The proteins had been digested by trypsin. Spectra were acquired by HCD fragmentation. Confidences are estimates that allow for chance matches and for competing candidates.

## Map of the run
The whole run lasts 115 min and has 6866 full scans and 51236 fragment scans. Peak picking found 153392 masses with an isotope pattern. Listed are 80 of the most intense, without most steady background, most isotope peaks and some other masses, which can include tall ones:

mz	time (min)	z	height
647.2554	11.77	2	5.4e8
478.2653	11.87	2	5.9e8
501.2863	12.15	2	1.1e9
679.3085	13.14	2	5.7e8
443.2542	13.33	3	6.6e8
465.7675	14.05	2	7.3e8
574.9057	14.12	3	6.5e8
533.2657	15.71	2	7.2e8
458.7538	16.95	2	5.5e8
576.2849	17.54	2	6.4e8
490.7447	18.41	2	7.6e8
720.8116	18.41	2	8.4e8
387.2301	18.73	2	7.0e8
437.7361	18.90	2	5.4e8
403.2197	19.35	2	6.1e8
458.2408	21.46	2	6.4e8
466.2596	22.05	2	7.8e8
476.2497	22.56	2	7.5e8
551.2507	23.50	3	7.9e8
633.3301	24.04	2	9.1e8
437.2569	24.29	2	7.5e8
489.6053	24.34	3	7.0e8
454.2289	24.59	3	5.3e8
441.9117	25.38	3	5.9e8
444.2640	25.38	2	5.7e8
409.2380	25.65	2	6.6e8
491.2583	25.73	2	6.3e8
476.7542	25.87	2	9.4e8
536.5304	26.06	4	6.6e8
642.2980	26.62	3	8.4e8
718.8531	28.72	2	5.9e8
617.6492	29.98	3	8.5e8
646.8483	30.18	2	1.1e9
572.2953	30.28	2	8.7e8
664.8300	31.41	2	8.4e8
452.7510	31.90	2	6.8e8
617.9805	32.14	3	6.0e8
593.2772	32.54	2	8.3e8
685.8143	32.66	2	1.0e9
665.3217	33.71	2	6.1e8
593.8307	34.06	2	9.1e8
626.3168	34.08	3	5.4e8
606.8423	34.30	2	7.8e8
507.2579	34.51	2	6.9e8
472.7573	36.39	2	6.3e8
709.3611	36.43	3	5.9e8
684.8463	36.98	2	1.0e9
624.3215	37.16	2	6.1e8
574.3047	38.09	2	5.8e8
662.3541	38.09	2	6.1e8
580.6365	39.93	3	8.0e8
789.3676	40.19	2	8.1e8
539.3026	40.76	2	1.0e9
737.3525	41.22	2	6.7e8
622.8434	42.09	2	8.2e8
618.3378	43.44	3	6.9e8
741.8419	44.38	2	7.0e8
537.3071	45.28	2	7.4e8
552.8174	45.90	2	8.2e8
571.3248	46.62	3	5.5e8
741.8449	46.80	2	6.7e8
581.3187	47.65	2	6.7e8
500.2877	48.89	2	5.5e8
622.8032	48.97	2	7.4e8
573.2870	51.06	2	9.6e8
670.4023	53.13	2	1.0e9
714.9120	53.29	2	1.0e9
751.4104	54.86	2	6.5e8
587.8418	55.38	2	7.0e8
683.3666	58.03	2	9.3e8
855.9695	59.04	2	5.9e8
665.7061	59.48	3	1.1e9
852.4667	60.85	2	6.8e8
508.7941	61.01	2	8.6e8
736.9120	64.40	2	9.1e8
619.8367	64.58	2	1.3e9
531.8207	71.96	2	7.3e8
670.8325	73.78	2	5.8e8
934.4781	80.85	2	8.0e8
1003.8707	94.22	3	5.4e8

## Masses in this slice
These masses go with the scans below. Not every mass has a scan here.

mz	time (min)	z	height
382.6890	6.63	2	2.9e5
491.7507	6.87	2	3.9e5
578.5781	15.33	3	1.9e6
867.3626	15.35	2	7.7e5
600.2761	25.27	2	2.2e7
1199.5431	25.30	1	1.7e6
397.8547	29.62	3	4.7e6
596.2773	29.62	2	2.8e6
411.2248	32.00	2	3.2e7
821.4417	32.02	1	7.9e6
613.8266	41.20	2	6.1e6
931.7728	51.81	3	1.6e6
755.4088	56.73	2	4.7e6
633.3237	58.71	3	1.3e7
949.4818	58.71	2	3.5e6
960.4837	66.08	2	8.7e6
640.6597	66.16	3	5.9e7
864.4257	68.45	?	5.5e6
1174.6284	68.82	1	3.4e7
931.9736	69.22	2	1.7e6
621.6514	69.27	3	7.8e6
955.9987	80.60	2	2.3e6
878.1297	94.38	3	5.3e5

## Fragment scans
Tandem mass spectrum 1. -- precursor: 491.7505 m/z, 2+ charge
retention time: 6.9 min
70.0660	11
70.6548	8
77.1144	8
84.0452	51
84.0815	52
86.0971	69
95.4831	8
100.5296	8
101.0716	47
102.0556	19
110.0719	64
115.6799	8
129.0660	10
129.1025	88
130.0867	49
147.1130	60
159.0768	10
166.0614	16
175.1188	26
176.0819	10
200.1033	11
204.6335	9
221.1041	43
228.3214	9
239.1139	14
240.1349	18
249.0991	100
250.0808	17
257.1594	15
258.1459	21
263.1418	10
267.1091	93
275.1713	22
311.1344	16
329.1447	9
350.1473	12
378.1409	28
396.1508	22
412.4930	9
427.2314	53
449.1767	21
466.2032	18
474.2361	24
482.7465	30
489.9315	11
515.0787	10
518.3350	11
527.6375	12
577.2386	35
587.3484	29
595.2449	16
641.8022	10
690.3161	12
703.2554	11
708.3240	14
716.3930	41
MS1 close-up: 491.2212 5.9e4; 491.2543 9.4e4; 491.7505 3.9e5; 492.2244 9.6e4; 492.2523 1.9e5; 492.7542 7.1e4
Peak assignments: {"immonium E-H2O": 84.0452, "immonium K-NH3": 84.0815, "immonium L/I": 86.0971, "immonium Q": 101.0716, "a(1)": 102.0556, "immonium H": 110.0719, "y(1)-H2O": 129.1025, "y(1)-NH3": 130.0867, "y(1)": 147.1130, "int(AQ)": 200.1033, "a(2)": 239.1139, "b(2)-H2O": 249.0991, "y(2)-H2O": 257.1594, "y(2)-NH3": 258.1459, "b(2)": 267.1091, "y(2)": 275.1713, "int(EAQ-H2O)": 311.1344, "int(EAQ)": 329.1447, "b(3)-H2O": 378.1409, "b(3)": 396.1508, "y(7)^2+": 427.2314, "b(4)-H2O": 449.1767, "int(HEAQ)": 466.2032, "parent-H2O^2+": 482.7465, "b(5)-H2O": 577.2386, "y(5)": 587.3484, "b(5)": 595.2449, "b(6)-H2O": 690.3161, "b(6)": 708.3240, "y(6)": 716.3930}
Putative IDs:
  EHEAQLQK (99%)

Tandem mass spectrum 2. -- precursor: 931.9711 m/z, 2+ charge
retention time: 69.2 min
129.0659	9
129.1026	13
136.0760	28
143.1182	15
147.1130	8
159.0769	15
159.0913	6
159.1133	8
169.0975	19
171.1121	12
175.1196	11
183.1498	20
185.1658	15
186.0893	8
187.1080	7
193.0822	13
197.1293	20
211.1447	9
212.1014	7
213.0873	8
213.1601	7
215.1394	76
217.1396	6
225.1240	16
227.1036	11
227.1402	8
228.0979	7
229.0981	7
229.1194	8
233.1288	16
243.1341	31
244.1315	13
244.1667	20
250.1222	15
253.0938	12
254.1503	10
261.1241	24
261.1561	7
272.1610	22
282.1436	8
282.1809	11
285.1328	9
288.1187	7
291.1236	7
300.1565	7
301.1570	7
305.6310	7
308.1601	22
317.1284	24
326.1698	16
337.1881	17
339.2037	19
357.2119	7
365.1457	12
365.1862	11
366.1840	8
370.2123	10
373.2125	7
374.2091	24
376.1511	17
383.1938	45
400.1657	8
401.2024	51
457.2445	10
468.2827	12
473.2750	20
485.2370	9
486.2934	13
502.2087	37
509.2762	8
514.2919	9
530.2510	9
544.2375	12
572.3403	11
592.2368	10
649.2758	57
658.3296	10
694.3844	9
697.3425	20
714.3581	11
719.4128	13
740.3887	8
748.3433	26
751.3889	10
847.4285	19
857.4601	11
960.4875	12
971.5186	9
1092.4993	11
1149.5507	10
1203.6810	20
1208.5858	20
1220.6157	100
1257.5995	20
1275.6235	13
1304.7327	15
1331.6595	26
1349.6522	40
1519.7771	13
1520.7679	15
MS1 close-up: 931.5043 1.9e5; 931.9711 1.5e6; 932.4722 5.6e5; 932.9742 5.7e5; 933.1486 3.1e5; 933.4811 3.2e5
Peak assignments: {"y(1)-H2O": 129.1026, "immonium Y": 136.0760, "int(GI-CO)": 143.1182, "y(1)": 147.1130, "int(TG)": 159.0769, "int(GI)": 171.1121, "int(LV-CO)": 185.1658, "int(LV)": 213.1601, "a(2)": 215.1394, "b(2)-H2O": 225.1240, "int(EP)": 227.1036, "int(PY-CO)": 233.1288, "b(2)": 243.1341, "y(2)": 250.1222, "int(HD)": 253.0938, "int(ITG-H2O)": 254.1503, "int(PY)": 261.1241, "int(ITG)": 272.1610, "int(GIE-H2O)": 282.1436, "int(FH)": 285.1328, "int(GIE)": 300.1565, "b(3)-H2O": 326.1698, "y(3)": 365.1457, "int(PYL)": 374.2091, "b(4)-H2O": 383.1938, "b(4)": 401.2024, "int(PYLV)": 473.2750, "a(5)": 486.2934, "y(4)": 502.2087, "b(5)": 514.2919, "y(5)": 649.2758, "int(PYLVVF)": 719.4128, "b(7)": 740.3887, "y(6)": 748.3433, "y(13)-H2O^2+": 751.3889, "y(7)": 847.4285, "y(8)": 960.4875, "y(10)": 1220.6157, "y(11)-H2O": 1331.6595, "y(11)": 1349.6522, "y(13)": 1519.7771, "y(13) M+1": 1520.7679}
Putative IDs:
  EITGIEPYLVVFHDCK (99%)

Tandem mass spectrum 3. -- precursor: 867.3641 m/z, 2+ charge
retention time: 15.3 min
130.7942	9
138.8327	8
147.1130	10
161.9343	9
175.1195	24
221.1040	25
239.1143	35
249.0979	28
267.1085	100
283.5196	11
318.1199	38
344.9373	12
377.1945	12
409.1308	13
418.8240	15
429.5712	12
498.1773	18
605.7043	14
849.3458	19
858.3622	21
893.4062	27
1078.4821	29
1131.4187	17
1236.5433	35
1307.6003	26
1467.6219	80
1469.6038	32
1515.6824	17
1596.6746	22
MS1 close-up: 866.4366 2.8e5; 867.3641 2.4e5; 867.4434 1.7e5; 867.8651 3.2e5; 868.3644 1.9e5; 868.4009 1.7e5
Peak assignments: {"y(1)": 175.1195, "a(2)": 239.1143, "b(2)-H2O": 249.0979, "b(2)": 267.1085, "y(3)": 377.1945, "b(3)-H2O": 409.1308, "b(4)": 498.1773, "parent-H2O^2+": 858.3622, "y(8)": 893.4062, "y(10)": 1078.4821, "y(12)": 1236.5433, "y(13)": 1307.6003, "y(14)": 1467.6219, "y(15)": 1596.6746}
Putative IDs:
  HEC[+57.0215]AGTGQGAC[+57.0215]EVMAR (99%)

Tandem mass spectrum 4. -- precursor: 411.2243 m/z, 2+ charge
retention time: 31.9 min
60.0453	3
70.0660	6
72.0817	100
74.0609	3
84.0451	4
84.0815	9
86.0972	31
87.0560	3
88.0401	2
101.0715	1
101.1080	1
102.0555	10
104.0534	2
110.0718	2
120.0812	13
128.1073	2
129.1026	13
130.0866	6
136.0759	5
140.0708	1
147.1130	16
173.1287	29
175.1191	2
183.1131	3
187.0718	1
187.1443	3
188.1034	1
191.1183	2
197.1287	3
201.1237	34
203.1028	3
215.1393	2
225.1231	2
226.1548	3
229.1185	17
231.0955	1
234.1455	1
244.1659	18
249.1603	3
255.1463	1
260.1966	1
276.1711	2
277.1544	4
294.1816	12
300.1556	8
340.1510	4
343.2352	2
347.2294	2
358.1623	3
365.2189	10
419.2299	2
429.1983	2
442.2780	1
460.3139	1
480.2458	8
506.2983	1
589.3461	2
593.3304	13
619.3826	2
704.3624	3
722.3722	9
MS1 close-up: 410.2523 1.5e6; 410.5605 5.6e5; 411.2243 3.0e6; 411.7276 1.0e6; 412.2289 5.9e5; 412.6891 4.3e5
Peak assignments: {"immonium V": 72.0817, "immonium E-H2O": 84.0451, "immonium K-NH3": 84.0815, "immonium L/I": 86.0972, "immonium D": 88.0401, "immonium K": 101.1080, "immonium E": 102.0555, "immonium F": 120.0812, "y(1)-H2O": 129.1026, "y(1)-NH3": 130.0866, "y(1)": 147.1130, "int(DA)": 187.0718, "a(2)": 201.1237, "b(2)": 229.1185, "y(2)-H2O": 276.1711, "y(2)-NH3": 277.1544, "y(2)": 294.1816, "int(IDA)": 300.1556, "int(EID-H2O)": 340.1510, "int(EID)": 358.1623, "y(3)": 365.2189, "int(EIDA)": 429.1983, "y(4)": 480.2458, "y(5)": 593.3304, "y(6)-H2O": 704.3624, "y(6)": 722.3722}
Putative IDs:
  VEIDAFK (99%)

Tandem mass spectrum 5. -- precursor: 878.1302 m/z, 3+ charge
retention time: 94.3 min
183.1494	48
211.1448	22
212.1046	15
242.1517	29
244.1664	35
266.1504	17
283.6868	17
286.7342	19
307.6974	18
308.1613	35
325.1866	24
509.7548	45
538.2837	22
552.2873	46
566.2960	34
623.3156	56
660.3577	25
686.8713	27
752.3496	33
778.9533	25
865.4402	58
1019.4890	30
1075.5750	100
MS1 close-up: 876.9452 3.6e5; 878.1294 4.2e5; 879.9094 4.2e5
Peak assignments: {"int(PI-CO)": 183.1494, "int(PI)": 211.1448, "b(2)": 212.1046, "int(QL)": 242.1517, "b(3)-NH3": 308.1613, "b(3)": 325.1866, "b(9)^2+": 509.7548, "y(10)^2+": 538.2837, "y(5)": 552.2873, "b(10)^2+": 566.2960, "y(6)": 623.3156, "b(12)^2+": 686.8713, "y(7)": 752.3496, "y(8)": 865.4402, "y(10)": 1075.5750}
Putative IDs:
  NPIGELEHQLLQANPILEAFGNSK (90%)

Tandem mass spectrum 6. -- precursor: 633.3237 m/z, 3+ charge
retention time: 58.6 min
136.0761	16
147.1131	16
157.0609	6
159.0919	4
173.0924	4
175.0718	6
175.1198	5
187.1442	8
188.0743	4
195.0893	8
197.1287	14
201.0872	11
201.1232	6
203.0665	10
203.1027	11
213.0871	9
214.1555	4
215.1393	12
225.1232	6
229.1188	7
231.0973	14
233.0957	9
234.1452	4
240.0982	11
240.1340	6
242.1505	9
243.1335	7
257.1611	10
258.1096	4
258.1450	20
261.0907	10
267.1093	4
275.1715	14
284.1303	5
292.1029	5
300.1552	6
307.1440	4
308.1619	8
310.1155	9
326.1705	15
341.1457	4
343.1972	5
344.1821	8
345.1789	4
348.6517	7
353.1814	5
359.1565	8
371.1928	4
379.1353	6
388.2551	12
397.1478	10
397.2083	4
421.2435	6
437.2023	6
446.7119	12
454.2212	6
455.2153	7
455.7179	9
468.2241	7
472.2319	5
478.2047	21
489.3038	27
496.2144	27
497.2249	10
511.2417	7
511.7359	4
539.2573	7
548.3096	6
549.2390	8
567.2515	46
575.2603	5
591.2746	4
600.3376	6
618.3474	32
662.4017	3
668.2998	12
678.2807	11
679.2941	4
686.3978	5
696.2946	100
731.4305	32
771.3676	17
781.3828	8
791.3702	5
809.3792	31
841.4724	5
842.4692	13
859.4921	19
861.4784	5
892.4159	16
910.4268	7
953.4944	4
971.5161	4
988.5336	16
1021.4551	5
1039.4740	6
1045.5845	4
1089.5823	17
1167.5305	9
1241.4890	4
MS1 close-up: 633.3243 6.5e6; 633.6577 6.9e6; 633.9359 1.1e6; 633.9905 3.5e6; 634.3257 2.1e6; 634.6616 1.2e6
Peak assignments: {"y(1)": 147.1131, "int(AE-CO)": 173.0924, "int(DS-CO)": 175.0718, "int(LT-CO)": 187.1442, "b(2)": 195.0893, "int(LT-H2O)": 197.1287, "int(AE)": 201.0872, "int(DS)": 203.0665, "int(TE-CO)": 203.1027, "int(TE-H2O)": 213.0871, "int(QL-CO)": 214.1555, "int(LT)": 215.1393, "int(EL-H2O)": 225.1232, "int(TE)": 231.0973, "int(EQ-H2O)": 240.0982, "int(QL)": 242.1505, "int(EL)": 243.1335, "y(2)-H2O": 257.1611, "int(EQ)": 258.1096, "y(2)-NH3": 258.1450, "y(2)": 275.1715, "b(6)^2+": 284.1303, "b(3)-H2O": 292.1029, "int(VAE)": 300.1552, "b(3)": 310.1155, "int(ELT-H2O)": 326.1705, "int(TEQ-H2O)": 341.1457, "int(TLQ)": 343.1972, "int(ELT)": 344.1821, "b(7)^2+": 348.6517, "int(EQL-H2O)": 353.1814, "int(TEQ)": 359.1565, "int(EQL)": 371.1928, "b(4)-H2O": 379.1353, "y(3)": 388.2551, "b(4)": 397.1478, "y(7)-H2O^2+": 421.2435, "b(9)-H2O^2+": 446.7119, "b(9)^2+": 455.7179, "a(5)": 468.2241, "b(5)-H2O": 478.2047, "y(4)": 489.3038, "b(5)": 496.2144, "a(6)": 539.2573, "b(6)-H2O": 549.2390, "b(6)": 567.2515, "b(11)-H2O^2+": 575.2603, "y(5)-H2O": 600.3376, "y(5)": 618.3474, "a(7)": 668.2998, "b(7)-H2O": 678.2807, "b(7)": 696.2946, "y(6)": 731.4305, "a(8)": 781.3828, "b(8)-H2O": 791.3702, "b(8)": 809.3792, "y(7)-H2O": 841.4724, "y(7)-NH3": 842.4692, "y(7)": 859.4921, "b(9)-H2O": 892.4159, "b(9)": 910.4268, "y(8)": 988.5336, "b(10)-H2O": 1021.4551, "b(10)": 1039.4740, "y(9)": 1089.5823, "b(11)": 1167.5305}
Putative IDs:
  HGDSVAELTEQLETLQK (99%)

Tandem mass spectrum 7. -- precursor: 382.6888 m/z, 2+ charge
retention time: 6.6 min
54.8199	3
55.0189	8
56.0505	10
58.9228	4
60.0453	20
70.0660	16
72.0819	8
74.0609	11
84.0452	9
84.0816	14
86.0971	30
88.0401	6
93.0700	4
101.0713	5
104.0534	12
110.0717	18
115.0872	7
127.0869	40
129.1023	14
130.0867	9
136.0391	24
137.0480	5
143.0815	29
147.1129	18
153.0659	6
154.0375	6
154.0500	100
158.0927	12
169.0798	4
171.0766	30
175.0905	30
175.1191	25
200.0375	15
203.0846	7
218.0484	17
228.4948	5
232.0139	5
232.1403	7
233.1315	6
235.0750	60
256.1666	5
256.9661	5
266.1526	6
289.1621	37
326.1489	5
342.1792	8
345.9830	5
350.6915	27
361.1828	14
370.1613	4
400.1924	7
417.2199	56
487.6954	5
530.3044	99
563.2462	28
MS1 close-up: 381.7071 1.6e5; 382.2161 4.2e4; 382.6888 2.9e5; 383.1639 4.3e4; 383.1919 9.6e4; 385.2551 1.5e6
Peak assignments: {"a(1)": 60.0453, "immonium Q-NH3": 84.0452, "immonium L/I": 86.0971, "immonium Q": 101.0713, "immonium M": 104.0534, "y(1)-NH3": 158.0927, "b(2)-CH4SO": 171.0766, "y(1)": 175.1191, "y(2)": 232.1403, "b(2)": 235.0750, "y(3)": 289.1621, "parent-CH4SO^2+": 350.6915, "y(4)-NH3": 400.1924, "y(4)": 417.2199, "y(5)": 530.3044}
Putative IDs:
  SM[+15.9949]IQGGR (99%)

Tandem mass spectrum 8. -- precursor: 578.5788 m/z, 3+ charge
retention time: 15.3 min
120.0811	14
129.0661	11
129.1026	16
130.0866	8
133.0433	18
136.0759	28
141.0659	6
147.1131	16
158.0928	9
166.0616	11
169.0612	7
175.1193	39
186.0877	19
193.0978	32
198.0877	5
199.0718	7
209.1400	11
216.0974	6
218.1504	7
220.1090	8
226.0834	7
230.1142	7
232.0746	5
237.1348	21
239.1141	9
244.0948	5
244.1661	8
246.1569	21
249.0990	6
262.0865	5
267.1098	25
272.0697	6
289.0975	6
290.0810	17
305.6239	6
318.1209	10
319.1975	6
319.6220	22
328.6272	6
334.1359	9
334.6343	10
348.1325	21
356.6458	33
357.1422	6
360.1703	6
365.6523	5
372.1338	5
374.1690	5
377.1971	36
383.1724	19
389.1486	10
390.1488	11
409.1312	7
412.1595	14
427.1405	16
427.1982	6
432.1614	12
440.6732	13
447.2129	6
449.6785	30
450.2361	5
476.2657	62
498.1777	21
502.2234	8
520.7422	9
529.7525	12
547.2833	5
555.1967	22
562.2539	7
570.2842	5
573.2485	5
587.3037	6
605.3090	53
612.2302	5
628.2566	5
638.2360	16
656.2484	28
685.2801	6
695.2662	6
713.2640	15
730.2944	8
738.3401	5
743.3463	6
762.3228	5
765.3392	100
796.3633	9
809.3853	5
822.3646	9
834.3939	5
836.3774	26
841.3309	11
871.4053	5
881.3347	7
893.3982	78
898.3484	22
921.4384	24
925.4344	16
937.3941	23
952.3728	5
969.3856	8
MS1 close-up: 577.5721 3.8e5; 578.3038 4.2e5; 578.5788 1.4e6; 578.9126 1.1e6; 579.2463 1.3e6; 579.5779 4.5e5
Same neutral mass as scan 3, at another charge and at about the same time. The peaks in common include scan 3's b(2), b(4), y(1), y(3) and y(8).
Peak assignments: {"int(AG)": 129.0661, "immonium C(cam)": 133.0433, "y(1)-NH3": 158.0928, "y(1)": 175.1193, "int(GQ)": 186.0877, "int(GTG-H2O)": 198.0877, "int(GTG)": 216.0974, "int(AGT)": 230.1142, "int(C[+57.0215]A)": 232.0746, "a(2)": 239.1141, "y(2)": 246.1569, "b(2)-H2O": 249.0990, "int(EC[+57.0215]-CO)": 262.0865, "b(2)": 267.1098, "int(EC[+57.0215]-H2O)": 272.0697, "int(C[+57.0215]AG)": 289.0975, "int(EC[+57.0215])": 290.0810, "b(6)-H2O^2+": 319.6220, "b(6)^2+": 328.6272, "b(7)-H2O^2+": 348.1325, "b(7)^2+": 357.1422, "y(3)-NH3": 360.1703, "y(6)-H2O^2+": 374.1690, "y(3)": 377.1971, "y(6)^2+": 383.1724, "int(C[+57.0215]EV)": 389.1486, "b(3)-H2O": 409.1312, "b(8)-H2O^2+": 412.1595, "b(3)": 427.1405, "b(9)-H2O^2+": 440.6732, "b(9)^2+": 449.6785, "y(4)": 476.2657, "b(4)": 498.1777, "y(9)-H2O^2+": 502.2234, "b(5)": 555.1967, "y(5)-H2O": 587.3037, "y(5)": 605.3090, "a(6)": 628.2566, "b(6)-H2O": 638.2360, "b(6)": 656.2484, "b(7)": 713.2640, "y(6)": 765.3392, "y(7)": 836.3774, "b(8)": 841.3309, "y(8)": 893.3982, "b(9)": 898.3484, "b(10)": 969.3856}
Putative IDs:
  HEC[+57.0215]AGTGQGAC[+57.0215]EVMAR (99%)

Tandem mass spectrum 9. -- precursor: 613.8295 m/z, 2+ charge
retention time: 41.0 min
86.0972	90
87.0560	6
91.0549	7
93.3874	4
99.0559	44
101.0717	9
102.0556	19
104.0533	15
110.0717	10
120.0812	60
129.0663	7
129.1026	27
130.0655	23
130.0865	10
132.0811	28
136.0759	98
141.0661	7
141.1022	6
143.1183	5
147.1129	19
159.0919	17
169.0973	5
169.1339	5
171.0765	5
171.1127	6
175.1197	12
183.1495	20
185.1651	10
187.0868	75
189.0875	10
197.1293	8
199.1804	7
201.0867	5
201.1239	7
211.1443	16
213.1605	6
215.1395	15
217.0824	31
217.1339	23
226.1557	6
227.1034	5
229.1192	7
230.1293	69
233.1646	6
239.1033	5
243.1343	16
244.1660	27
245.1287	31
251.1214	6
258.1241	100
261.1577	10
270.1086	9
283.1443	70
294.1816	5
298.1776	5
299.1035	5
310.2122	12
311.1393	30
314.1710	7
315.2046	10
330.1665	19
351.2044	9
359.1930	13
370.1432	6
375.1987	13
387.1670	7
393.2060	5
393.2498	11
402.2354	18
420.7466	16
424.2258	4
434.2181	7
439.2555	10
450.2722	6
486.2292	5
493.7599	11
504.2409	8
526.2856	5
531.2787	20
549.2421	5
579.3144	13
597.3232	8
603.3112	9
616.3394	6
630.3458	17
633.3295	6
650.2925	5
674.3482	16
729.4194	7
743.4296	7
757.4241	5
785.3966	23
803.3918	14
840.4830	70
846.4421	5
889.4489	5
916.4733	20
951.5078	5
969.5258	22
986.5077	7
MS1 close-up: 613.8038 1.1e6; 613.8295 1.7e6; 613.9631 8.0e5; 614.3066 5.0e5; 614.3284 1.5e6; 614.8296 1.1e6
Peak assignments: {"immonium L/I": 86.0972, "immonium E": 102.0556, "y(1)-H2O": 129.1026, "y(1)-NH3": 130.0865, "y(1)": 147.1129, "immonium W": 159.0919, "y(2)-H2O": 226.1557, "a(2)": 230.1293, "y(2)": 244.1660, "b(2)": 258.1241, "y(3)-NH3": 298.1776, "int(PLV)": 310.2122, "y(3)": 315.2046, "b(3)": 387.1670, "y(4)": 402.2354, "y(8)^2+": 420.7466, "int(EPLV)": 439.2555, "int(PLVES)": 526.2856, "y(5)": 531.2787, "int(PLVESA)": 597.3232, "y(6)": 630.3458, "y(7)": 743.4296, "y(8)": 840.4830, "y(9)-H2O": 951.5078, "y(9)": 969.5258}
Putative IDs:
  AWEPLVESAPK (90%)

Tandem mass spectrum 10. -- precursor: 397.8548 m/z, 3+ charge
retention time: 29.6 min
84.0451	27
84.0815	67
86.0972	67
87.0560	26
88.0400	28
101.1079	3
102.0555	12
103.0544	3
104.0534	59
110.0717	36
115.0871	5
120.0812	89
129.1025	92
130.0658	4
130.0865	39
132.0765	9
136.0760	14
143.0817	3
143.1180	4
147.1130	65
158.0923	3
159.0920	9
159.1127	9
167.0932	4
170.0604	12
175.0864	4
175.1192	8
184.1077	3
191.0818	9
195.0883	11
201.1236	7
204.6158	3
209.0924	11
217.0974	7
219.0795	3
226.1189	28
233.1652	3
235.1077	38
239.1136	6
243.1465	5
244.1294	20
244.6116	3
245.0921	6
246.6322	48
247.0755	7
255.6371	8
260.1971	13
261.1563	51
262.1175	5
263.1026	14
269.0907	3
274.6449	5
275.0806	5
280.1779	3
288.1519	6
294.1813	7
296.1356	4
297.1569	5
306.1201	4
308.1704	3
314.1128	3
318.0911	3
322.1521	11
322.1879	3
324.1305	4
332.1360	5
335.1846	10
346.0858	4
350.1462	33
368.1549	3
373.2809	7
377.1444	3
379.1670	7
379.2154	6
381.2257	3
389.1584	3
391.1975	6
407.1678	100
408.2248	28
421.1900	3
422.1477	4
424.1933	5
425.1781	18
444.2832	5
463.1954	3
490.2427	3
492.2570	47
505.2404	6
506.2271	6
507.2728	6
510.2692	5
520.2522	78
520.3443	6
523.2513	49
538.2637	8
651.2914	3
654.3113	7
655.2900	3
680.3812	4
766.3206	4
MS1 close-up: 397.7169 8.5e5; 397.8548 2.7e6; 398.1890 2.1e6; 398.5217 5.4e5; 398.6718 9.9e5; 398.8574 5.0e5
Peak assignments: {"immonium E-H2O": 84.0451, "immonium K-NH3": 84.0815, "immonium L/I": 86.0972, "immonium N": 87.0560, "immonium D": 88.0400, "immonium K": 101.1079, "a(1)": 102.0555, "immonium M": 104.0534, "immonium H": 110.0717, "immonium F": 120.0812, "y(1)-H2O": 129.1025, "y(1)-NH3": 130.0865, "y(1)": 147.1130, "int(HG-CO)": 167.0932, "int(HG)": 195.0883, "y(3)^2+": 204.6158, "int(MD-CO)": 219.0795, "int(DF-CO)": 235.1077, "int(TH)": 239.1136, "y(2)-H2O": 243.1465, "y(2)-NH3": 244.1294, "int(MD)": 247.0755, "y(2)": 261.1563, "int(FN)": 262.1175, "int(DF)": 263.1026, "int(THG)": 296.1356, "int(HGL)": 308.1704, "b(3)-H2O": 350.1462, "b(3)": 368.1549, "int(DFN)": 377.1444, "y(3)-NH3": 391.1975, "b(4)-H2O": 407.1678, "y(3)": 408.2248, "b(4)": 425.1781, "y(4)-H2O": 505.2404, "y(4)-NH3": 506.2271, "a(5)": 510.2692, "b(5)-H2O": 520.2522, "y(4)": 523.2513, "b(5)": 538.2637, "b(6)-H2O": 651.2914, "b(7)-H2O": 766.3206}
Putative IDs:
  ETHGLMDFNK (99%)

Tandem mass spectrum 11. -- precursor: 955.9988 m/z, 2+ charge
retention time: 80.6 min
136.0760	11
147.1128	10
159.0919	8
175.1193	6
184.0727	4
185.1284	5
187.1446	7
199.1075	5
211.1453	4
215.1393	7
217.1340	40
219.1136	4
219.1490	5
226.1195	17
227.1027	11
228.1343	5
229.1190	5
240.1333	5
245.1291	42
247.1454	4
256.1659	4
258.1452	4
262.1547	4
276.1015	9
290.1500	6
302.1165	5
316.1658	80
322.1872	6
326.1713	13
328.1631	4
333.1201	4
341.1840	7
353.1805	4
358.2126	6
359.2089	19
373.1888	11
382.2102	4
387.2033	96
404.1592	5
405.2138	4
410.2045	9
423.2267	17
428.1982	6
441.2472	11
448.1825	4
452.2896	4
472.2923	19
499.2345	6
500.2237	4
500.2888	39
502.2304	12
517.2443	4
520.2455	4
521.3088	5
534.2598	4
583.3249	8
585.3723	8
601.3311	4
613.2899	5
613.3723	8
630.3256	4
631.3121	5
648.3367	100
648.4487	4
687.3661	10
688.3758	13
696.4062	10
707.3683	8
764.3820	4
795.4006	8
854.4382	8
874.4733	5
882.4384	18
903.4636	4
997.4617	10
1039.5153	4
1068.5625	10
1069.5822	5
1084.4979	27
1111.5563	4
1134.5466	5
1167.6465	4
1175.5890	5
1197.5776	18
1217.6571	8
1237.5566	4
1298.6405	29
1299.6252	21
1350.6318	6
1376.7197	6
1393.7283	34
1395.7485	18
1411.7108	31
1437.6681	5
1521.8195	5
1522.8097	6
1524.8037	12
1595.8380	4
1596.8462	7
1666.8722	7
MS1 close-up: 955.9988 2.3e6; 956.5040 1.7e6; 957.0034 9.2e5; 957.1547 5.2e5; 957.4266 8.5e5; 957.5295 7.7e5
Peak assignments: {"y(1)": 147.1128, "int(AI)": 185.1284, "int(LT-CO)": 187.1446, "int(LT)": 215.1393, "a(2)": 217.1340, "int(FA)": 219.1136, "int(PQ)": 226.1195, "b(2)": 245.1291, "int(AAI)": 256.1659, "y(2)-H2O": 258.1452, "int(FAA)": 290.1500, "b(3)": 316.1658, "a(4)": 359.2089, "int(FPQ)": 373.1888, "b(4)": 387.2033, "y(3)-H2O": 405.2138, "y(3)": 423.2267, "a(5)": 472.2923, "y(8)^2+": 499.2345, "b(5)": 500.2888, "int(PQFE)": 502.2304, "y(4)-NH3": 534.2598, "b(6)": 613.3723, "y(5)-H2O": 630.3256, "y(5)-NH3": 631.3121, "y(5)": 648.3367, "b(7)-H2O": 696.4062, "y(6)": 795.4006, "y(7)": 882.4384, "y(8)": 997.4617, "y(9)": 1084.4979, "y(10)": 1197.5776, "y(11)": 1298.6405, "y(12)": 1411.7108, "y(13)": 1524.8037, "y(14)": 1595.8380, "y(14) M+1": 1596.8462, "y(15)": 1666.8722}
Putative IDs:
  PFAAILTLSDSFPQFEK (99%)

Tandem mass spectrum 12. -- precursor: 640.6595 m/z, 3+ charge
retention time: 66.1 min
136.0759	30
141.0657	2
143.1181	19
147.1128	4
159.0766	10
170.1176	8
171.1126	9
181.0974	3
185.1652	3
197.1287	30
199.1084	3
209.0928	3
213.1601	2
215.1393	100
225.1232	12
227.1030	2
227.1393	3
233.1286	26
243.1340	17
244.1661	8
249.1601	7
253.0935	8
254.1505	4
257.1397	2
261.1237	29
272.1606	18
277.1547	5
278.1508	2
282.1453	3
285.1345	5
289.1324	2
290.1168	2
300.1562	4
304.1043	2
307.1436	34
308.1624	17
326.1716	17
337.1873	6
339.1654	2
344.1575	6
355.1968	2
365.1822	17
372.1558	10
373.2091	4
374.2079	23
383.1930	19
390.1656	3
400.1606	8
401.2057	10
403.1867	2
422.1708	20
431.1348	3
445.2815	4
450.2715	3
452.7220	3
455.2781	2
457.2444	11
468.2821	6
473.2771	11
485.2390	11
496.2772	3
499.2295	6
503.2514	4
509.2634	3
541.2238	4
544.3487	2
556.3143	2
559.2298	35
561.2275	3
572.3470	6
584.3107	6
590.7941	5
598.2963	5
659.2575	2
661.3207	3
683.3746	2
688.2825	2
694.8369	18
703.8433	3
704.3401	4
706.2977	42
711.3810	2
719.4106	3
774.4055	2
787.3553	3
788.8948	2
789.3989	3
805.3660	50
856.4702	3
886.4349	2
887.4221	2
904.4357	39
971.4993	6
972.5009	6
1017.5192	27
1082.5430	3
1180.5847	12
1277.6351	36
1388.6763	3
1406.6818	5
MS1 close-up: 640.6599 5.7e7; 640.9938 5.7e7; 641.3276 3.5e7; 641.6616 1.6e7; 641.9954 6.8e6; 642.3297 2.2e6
Relative to scan 2, the neutral mass is about 57.03 Da heavier. Recurring here: that scan's b(2), b(4) and y(1). Moved by the same mass: that scan's y(2) to 307.1436, y(3) to 422.1708, y(4) to 559.2298, y(5) to 706.2977, y(6) to 805.3660.
Peak assignments: {"immonium Y": 136.0759, "int(TG-H2O)": 141.0657, "int(GI-CO)": 143.1181, "y(1)": 147.1128, "int(TG)": 159.0766, "int(GI)": 171.1126, "int(LV-CO)": 185.1652, "int(EP-CO)": 199.1084, "int(EP-H2O)": 209.0928, "int(LV)": 213.1601, "a(2)": 215.1393, "b(2)-H2O": 225.1232, "int(EP)": 227.1030, "int(PY-CO)": 233.1286, "b(2)": 243.1340, "int(YL-CO)": 249.1601, "int(HD)": 253.0935, "int(ITG-H2O)": 254.1505, "int(FH-CO)": 257.1397, "int(PY)": 261.1237, "int(ITG)": 272.1606, "int(YL)": 277.1547, "int(GIE-H2O)": 282.1453, "int(FH)": 285.1345, "y(2)-H2O": 289.1324, "y(2)-NH3": 290.1168, "int(GIE)": 300.1562, "y(2)": 307.1436, "b(3)-H2O": 326.1716, "int(EPY-H2O)": 372.1558, "a(4)": 373.2091, "int(PYL)": 374.2079, "b(4)-H2O": 383.1930, "int(EPY)": 390.1656, "int(FHD)": 400.1606, "b(4)": 401.2057, "y(6)^2+": 403.1867, "y(3)": 422.1708, "y(7)^2+": 452.7220, "int(PYLV)": 473.2771, "b(5)-H2O": 496.2772, "int(VFHD)": 499.2295, "int(IEPY)": 503.2514, "y(8)^2+": 509.2634, "y(4)-H2O": 541.2238, "y(4)": 559.2298, "int(PYLVV)": 572.3470, "y(9)^2+": 590.7941, "y(5)-H2O": 688.2825, "y(11)-H2O^2+": 694.8369, "y(11)^2+": 703.8433, "y(11)^2+ M+1": 704.3401, "y(5)": 706.2977, "int(PYLVVF)": 719.4106, "y(6)-H2O": 787.3553, "y(13)^2+": 788.8948, "y(13)^2+ M+1": 789.3989, "y(6)": 805.3660, "b(15)^2+": 887.4221, "y(7)": 904.4357, "y(8)": 1017.5192, "y(9)": 1180.5847, "y(10)": 1277.6351, "y(11)-H2O": 1388.6763, "y(11)": 1406.6818}
Putative IDs:
  EITGIEPYLVVFHDC[+57.0215]K (99%)

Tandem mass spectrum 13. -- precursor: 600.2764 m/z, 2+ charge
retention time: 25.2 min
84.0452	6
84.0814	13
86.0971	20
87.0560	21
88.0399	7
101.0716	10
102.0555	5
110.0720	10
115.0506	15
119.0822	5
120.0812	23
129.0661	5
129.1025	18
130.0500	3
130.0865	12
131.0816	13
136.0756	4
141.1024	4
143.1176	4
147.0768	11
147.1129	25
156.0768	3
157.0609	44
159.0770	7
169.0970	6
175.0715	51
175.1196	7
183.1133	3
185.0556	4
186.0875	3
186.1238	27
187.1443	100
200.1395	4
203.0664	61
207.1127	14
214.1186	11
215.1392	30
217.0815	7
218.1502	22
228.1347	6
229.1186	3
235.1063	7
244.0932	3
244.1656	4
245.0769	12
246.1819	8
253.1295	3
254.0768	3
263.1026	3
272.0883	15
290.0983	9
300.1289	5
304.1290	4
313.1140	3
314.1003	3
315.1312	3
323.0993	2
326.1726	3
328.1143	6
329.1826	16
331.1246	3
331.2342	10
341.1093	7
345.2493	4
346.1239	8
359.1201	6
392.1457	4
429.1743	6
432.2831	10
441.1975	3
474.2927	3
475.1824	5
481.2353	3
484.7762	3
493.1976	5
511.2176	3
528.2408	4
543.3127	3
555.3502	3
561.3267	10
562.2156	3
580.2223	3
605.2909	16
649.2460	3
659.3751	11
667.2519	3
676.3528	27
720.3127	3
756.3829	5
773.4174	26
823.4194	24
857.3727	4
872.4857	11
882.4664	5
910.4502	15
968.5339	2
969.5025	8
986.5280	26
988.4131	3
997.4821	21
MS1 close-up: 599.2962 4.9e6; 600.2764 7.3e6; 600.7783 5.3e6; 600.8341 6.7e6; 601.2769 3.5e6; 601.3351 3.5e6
Peak assignments: {"immonium E-H2O": 84.0452, "immonium K-NH3": 84.0814, "immonium L/I": 86.0971, "immonium D": 88.0399, "immonium E": 102.0555, "immonium F": 120.0812, "y(1)-H2O": 129.1025, "y(1)-NH3": 130.0865, "y(1)": 147.1129, "a(2)": 175.0715, "b(2)-H2O": 185.0556, "y(2)-H2O": 200.1395, "b(2)": 203.0664, "y(2)": 218.1502, "b(3)-H2O": 272.0883, "b(3)": 290.0983, "int(DET-H2O)": 328.1143, "y(3)": 331.2342, "int(DET)": 346.1239, "b(4)-H2O": 359.1201, "int(FDE)": 392.1457, "y(4)": 432.2831, "y(5)-H2O": 543.3127, "y(5)": 561.3267, "y(6)": 676.3528, "y(7)": 823.4194, "y(8)": 910.4502, "y(9)": 997.4821}
Putative IDs:
  SDSSFDETIAK (99%)

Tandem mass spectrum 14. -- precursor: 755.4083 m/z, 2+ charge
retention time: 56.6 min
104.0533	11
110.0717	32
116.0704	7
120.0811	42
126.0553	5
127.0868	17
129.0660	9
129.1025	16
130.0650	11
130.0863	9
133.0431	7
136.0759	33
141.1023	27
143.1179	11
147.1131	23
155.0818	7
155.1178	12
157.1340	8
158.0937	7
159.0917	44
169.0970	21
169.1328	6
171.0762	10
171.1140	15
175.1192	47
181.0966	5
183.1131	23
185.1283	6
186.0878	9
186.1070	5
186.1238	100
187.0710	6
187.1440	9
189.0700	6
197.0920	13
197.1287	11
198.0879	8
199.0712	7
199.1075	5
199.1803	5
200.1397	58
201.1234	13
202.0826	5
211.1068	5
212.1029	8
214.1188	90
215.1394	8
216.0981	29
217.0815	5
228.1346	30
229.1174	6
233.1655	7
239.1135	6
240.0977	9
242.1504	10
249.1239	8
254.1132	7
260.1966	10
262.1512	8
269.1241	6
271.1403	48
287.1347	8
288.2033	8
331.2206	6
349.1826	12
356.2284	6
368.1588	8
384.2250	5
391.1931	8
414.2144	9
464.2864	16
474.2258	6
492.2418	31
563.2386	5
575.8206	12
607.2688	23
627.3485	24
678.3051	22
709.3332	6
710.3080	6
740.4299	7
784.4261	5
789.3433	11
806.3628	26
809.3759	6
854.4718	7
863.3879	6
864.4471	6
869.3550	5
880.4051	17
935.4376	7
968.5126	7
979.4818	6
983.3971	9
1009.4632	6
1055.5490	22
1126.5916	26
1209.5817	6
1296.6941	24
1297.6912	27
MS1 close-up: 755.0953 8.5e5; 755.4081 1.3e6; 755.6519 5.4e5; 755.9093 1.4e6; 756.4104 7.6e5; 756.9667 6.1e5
Peak assignments: {"immonium F": 120.0811, "y(1)-H2O": 129.1025, "y(1)-NH3": 130.0863, "immonium Y": 136.0759, "y(1)": 147.1131, "a(2)": 186.1238, "b(2)-NH3": 197.0920, "b(2)": 214.1188, "int(GLA)": 242.1504, "b(3)-NH3": 254.1132, "y(2)": 260.1966, "b(3)": 271.1403, "a(4)": 356.2284, "int(YGF)": 368.1588, "b(4)": 384.2250, "y(4)": 464.2864, "y(5)": 627.3485, "y(6)": 740.4299, "y(7)": 854.4718, "y(8)": 968.5126, "y(9)": 1055.5490, "y(10)": 1126.5916, "y(12)": 1296.6941, "y(12) M+1": 1297.6912}
Putative IDs:
  NVGLASNNIYGFIK (99%)
Likely interfering peptide: NIWANFTEEQHQEEVEVQQADTSER/4 at m/z 755.10, with y(1) 175.1192, b(2) 228.1346, y(3) 391.1931, b(3) 414.2144, y(4) 492.2418, y(5) 607.2688, y(6) 678.3051, y(7) 806.3628

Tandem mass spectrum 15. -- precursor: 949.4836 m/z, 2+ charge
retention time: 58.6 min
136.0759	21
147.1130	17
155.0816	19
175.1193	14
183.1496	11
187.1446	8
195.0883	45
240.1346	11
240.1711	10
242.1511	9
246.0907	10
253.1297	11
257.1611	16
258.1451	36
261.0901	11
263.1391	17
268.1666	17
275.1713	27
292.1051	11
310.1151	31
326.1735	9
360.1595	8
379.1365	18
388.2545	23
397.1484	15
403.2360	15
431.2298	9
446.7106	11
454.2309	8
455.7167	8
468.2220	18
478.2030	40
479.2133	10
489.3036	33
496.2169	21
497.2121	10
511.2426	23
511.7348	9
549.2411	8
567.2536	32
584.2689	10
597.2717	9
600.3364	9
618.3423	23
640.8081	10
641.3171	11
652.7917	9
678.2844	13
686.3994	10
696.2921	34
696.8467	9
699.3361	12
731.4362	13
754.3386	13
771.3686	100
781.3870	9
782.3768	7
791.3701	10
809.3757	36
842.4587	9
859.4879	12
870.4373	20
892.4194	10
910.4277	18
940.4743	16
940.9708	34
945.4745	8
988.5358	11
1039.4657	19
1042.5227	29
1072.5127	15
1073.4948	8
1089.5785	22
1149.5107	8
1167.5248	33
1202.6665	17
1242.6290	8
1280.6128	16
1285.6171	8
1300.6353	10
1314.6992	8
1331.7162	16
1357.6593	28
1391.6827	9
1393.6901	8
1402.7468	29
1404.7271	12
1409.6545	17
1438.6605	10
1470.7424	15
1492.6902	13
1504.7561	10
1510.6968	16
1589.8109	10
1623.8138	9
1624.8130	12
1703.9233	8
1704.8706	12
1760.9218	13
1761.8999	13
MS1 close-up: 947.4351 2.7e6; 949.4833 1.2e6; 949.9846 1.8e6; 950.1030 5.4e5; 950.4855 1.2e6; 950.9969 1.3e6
The same neutral mass as scan 6, in a different charge state and at about the same time. Recurring here: scan 6's y(2), y(3), y(4), y(5), y(6), y(7), y(8) and y(9).
Peak assignments: {"y(1)": 147.1130, "b(2)": 195.0883, "int(QL)": 242.1511, "y(2)-H2O": 257.1611, "y(2)-NH3": 258.1451, "y(2)": 275.1713, "b(3)-H2O": 292.1051, "b(3)": 310.1151, "b(4)-H2O": 379.1365, "y(3)": 388.2545, "b(4)": 397.1484, "b(9)-H2O^2+": 446.7106, "b(9)^2+": 455.7167, "a(5)": 468.2220, "b(5)-H2O": 478.2030, "y(4)": 489.3036, "b(5)": 496.2169, "b(10)-H2O^2+": 511.2426, "b(6)-H2O": 549.2411, "b(6)": 567.2536, "b(11)^2+": 584.2689, "y(5)-H2O": 600.3364, "y(5)": 618.3423, "b(12)^2+": 640.8081, "b(7)-H2O": 678.2844, "b(7)": 696.2921, "y(6)": 731.4362, "a(8)": 781.3870, "b(8)-H2O": 791.3701, "b(8)": 809.3757, "y(7)-NH3": 842.4587, "y(7)": 859.4879, "b(9)-H2O": 892.4194, "b(9)": 910.4277, "parent-H2O^2+": 940.4743, "parent-NH3^2+": 940.9708, "y(8)": 988.5358, "b(10)": 1039.4657, "y(9)": 1089.5785, "b(11)-H2O": 1149.5107, "b(11)": 1167.5248, "y(10)": 1202.6665, "b(12)": 1280.6128, "y(11)-NH3": 1314.6992, "y(11)": 1331.7162, "y(12)": 1402.7468, "b(13)": 1409.6545, "b(14)-H2O": 1492.6902, "b(14)": 1510.6968, "b(15)": 1623.8138, "b(15) M+1": 1624.8130}
Putative IDs:
  HGDSVAELTEQLETLQK (99%)

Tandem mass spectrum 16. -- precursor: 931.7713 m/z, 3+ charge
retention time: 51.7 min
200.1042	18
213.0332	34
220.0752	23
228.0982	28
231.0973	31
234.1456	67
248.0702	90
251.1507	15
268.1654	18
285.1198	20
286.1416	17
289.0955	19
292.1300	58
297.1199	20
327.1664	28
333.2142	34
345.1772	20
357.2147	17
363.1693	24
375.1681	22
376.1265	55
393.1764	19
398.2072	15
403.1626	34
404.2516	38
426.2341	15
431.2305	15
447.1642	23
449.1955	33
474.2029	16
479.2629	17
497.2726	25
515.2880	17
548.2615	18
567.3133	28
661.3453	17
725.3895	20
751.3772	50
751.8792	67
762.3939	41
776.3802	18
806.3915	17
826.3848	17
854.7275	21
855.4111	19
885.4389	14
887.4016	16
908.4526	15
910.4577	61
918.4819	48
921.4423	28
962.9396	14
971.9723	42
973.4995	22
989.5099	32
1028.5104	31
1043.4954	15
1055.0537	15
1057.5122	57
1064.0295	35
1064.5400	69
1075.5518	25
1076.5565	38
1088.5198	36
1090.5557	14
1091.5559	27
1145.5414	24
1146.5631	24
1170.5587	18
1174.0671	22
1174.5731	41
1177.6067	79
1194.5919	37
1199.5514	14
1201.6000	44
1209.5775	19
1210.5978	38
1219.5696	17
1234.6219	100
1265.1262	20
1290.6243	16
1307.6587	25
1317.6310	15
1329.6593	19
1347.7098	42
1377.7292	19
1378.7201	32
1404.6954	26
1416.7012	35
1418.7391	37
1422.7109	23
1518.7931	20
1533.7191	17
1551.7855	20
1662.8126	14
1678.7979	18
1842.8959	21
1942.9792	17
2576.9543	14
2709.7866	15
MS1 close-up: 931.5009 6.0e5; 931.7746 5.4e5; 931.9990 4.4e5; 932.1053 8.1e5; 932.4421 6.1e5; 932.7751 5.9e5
Peak assignments: {"a(2)": 220.0752, "y(2)": 234.1456, "b(2)": 248.0702, "int(AGY)": 292.1300, "y(3)": 333.2142, "int(TYQ-H2O)": 375.1681, "b(3)": 376.1265, "int(TYQ)": 393.1764, "y(4)": 404.2516, "b(4)": 447.1642, "y(5)": 567.3133, "y(7)": 725.3895, "y(9)": 910.4577, "y(16)^2+": 921.4423, "y(17)^2+": 971.9723, "y(18)^2+": 1028.5104, "y(10)": 1057.5122, "y(19)^2+": 1064.0295, "y(19)^2+ M+1": 1064.5400, "y(20)^2+": 1145.5414, "y(21)^2+": 1174.0671, "y(21)^2+ M+1": 1174.5731, "y(11)": 1194.5919, "y(22)^2+": 1209.5775, "y(23)-NH3^2+": 1265.1262, "y(12)-NH3": 1290.6243, "y(12)": 1307.6587, "y(13)-H2O": 1404.6954, "y(13)": 1422.7109, "y(14)-NH3": 1533.7191, "y(15)": 1678.7979}
Putative IDs:
  SC[+57.0215]QAGYALTYQQDLHFGQSAYAVSK (99%)
Likely interfering peptide: SASVVAIGSTAGVTLVC[+57.0215]NR/2 at m/z 931.50, with b(4) 345.1772, y(3) 449.1955, y(4) 548.2615, y(5) 661.3453, y(6) 762.3939, y(8) 918.4819, y(12) 1234.6219, y(13) 1347.7098, y(14) 1418.7391

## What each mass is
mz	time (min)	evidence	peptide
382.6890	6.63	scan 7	SM[+15.9949]IQGGR
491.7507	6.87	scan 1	EHEAQLQK
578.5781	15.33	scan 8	HEC[+57.0215]AGTGQGAC[+57.0215]EVMAR
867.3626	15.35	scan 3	HEC[+57.0215]AGTGQGAC[+57.0215]EVMAR
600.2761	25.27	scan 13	SDSSFDETIAK
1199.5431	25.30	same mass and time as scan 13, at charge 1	SDSSFDETIAK
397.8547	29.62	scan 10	ETHGLMDFNK
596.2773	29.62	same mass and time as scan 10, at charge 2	ETHGLMDFNK
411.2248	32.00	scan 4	VEIDAFK
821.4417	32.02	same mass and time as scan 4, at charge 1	VEIDAFK
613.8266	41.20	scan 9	AWEPLVESAPK
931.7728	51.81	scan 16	SC[+57.0215]QAGYALTYQQDLHFGQSAYAVSK
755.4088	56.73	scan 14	NVGLASNNIYGFIK
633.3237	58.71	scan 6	HGDSVAELTEQLETLQK
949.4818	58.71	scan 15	HGDSVAELTEQLETLQK
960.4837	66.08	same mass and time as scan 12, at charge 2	EITGIEPYLVVFHDC[+57.0215]K
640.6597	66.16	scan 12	EITGIEPYLVVFHDC[+57.0215]K
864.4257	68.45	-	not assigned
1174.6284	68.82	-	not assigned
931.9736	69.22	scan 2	EITGIEPYLVVFHDCK
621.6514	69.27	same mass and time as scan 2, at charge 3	EITGIEPYLVVFHDCK
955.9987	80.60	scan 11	PFAAILTLSDSFPQFEK
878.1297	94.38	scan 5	NPIGELEHQLLQANPILEAFGNSK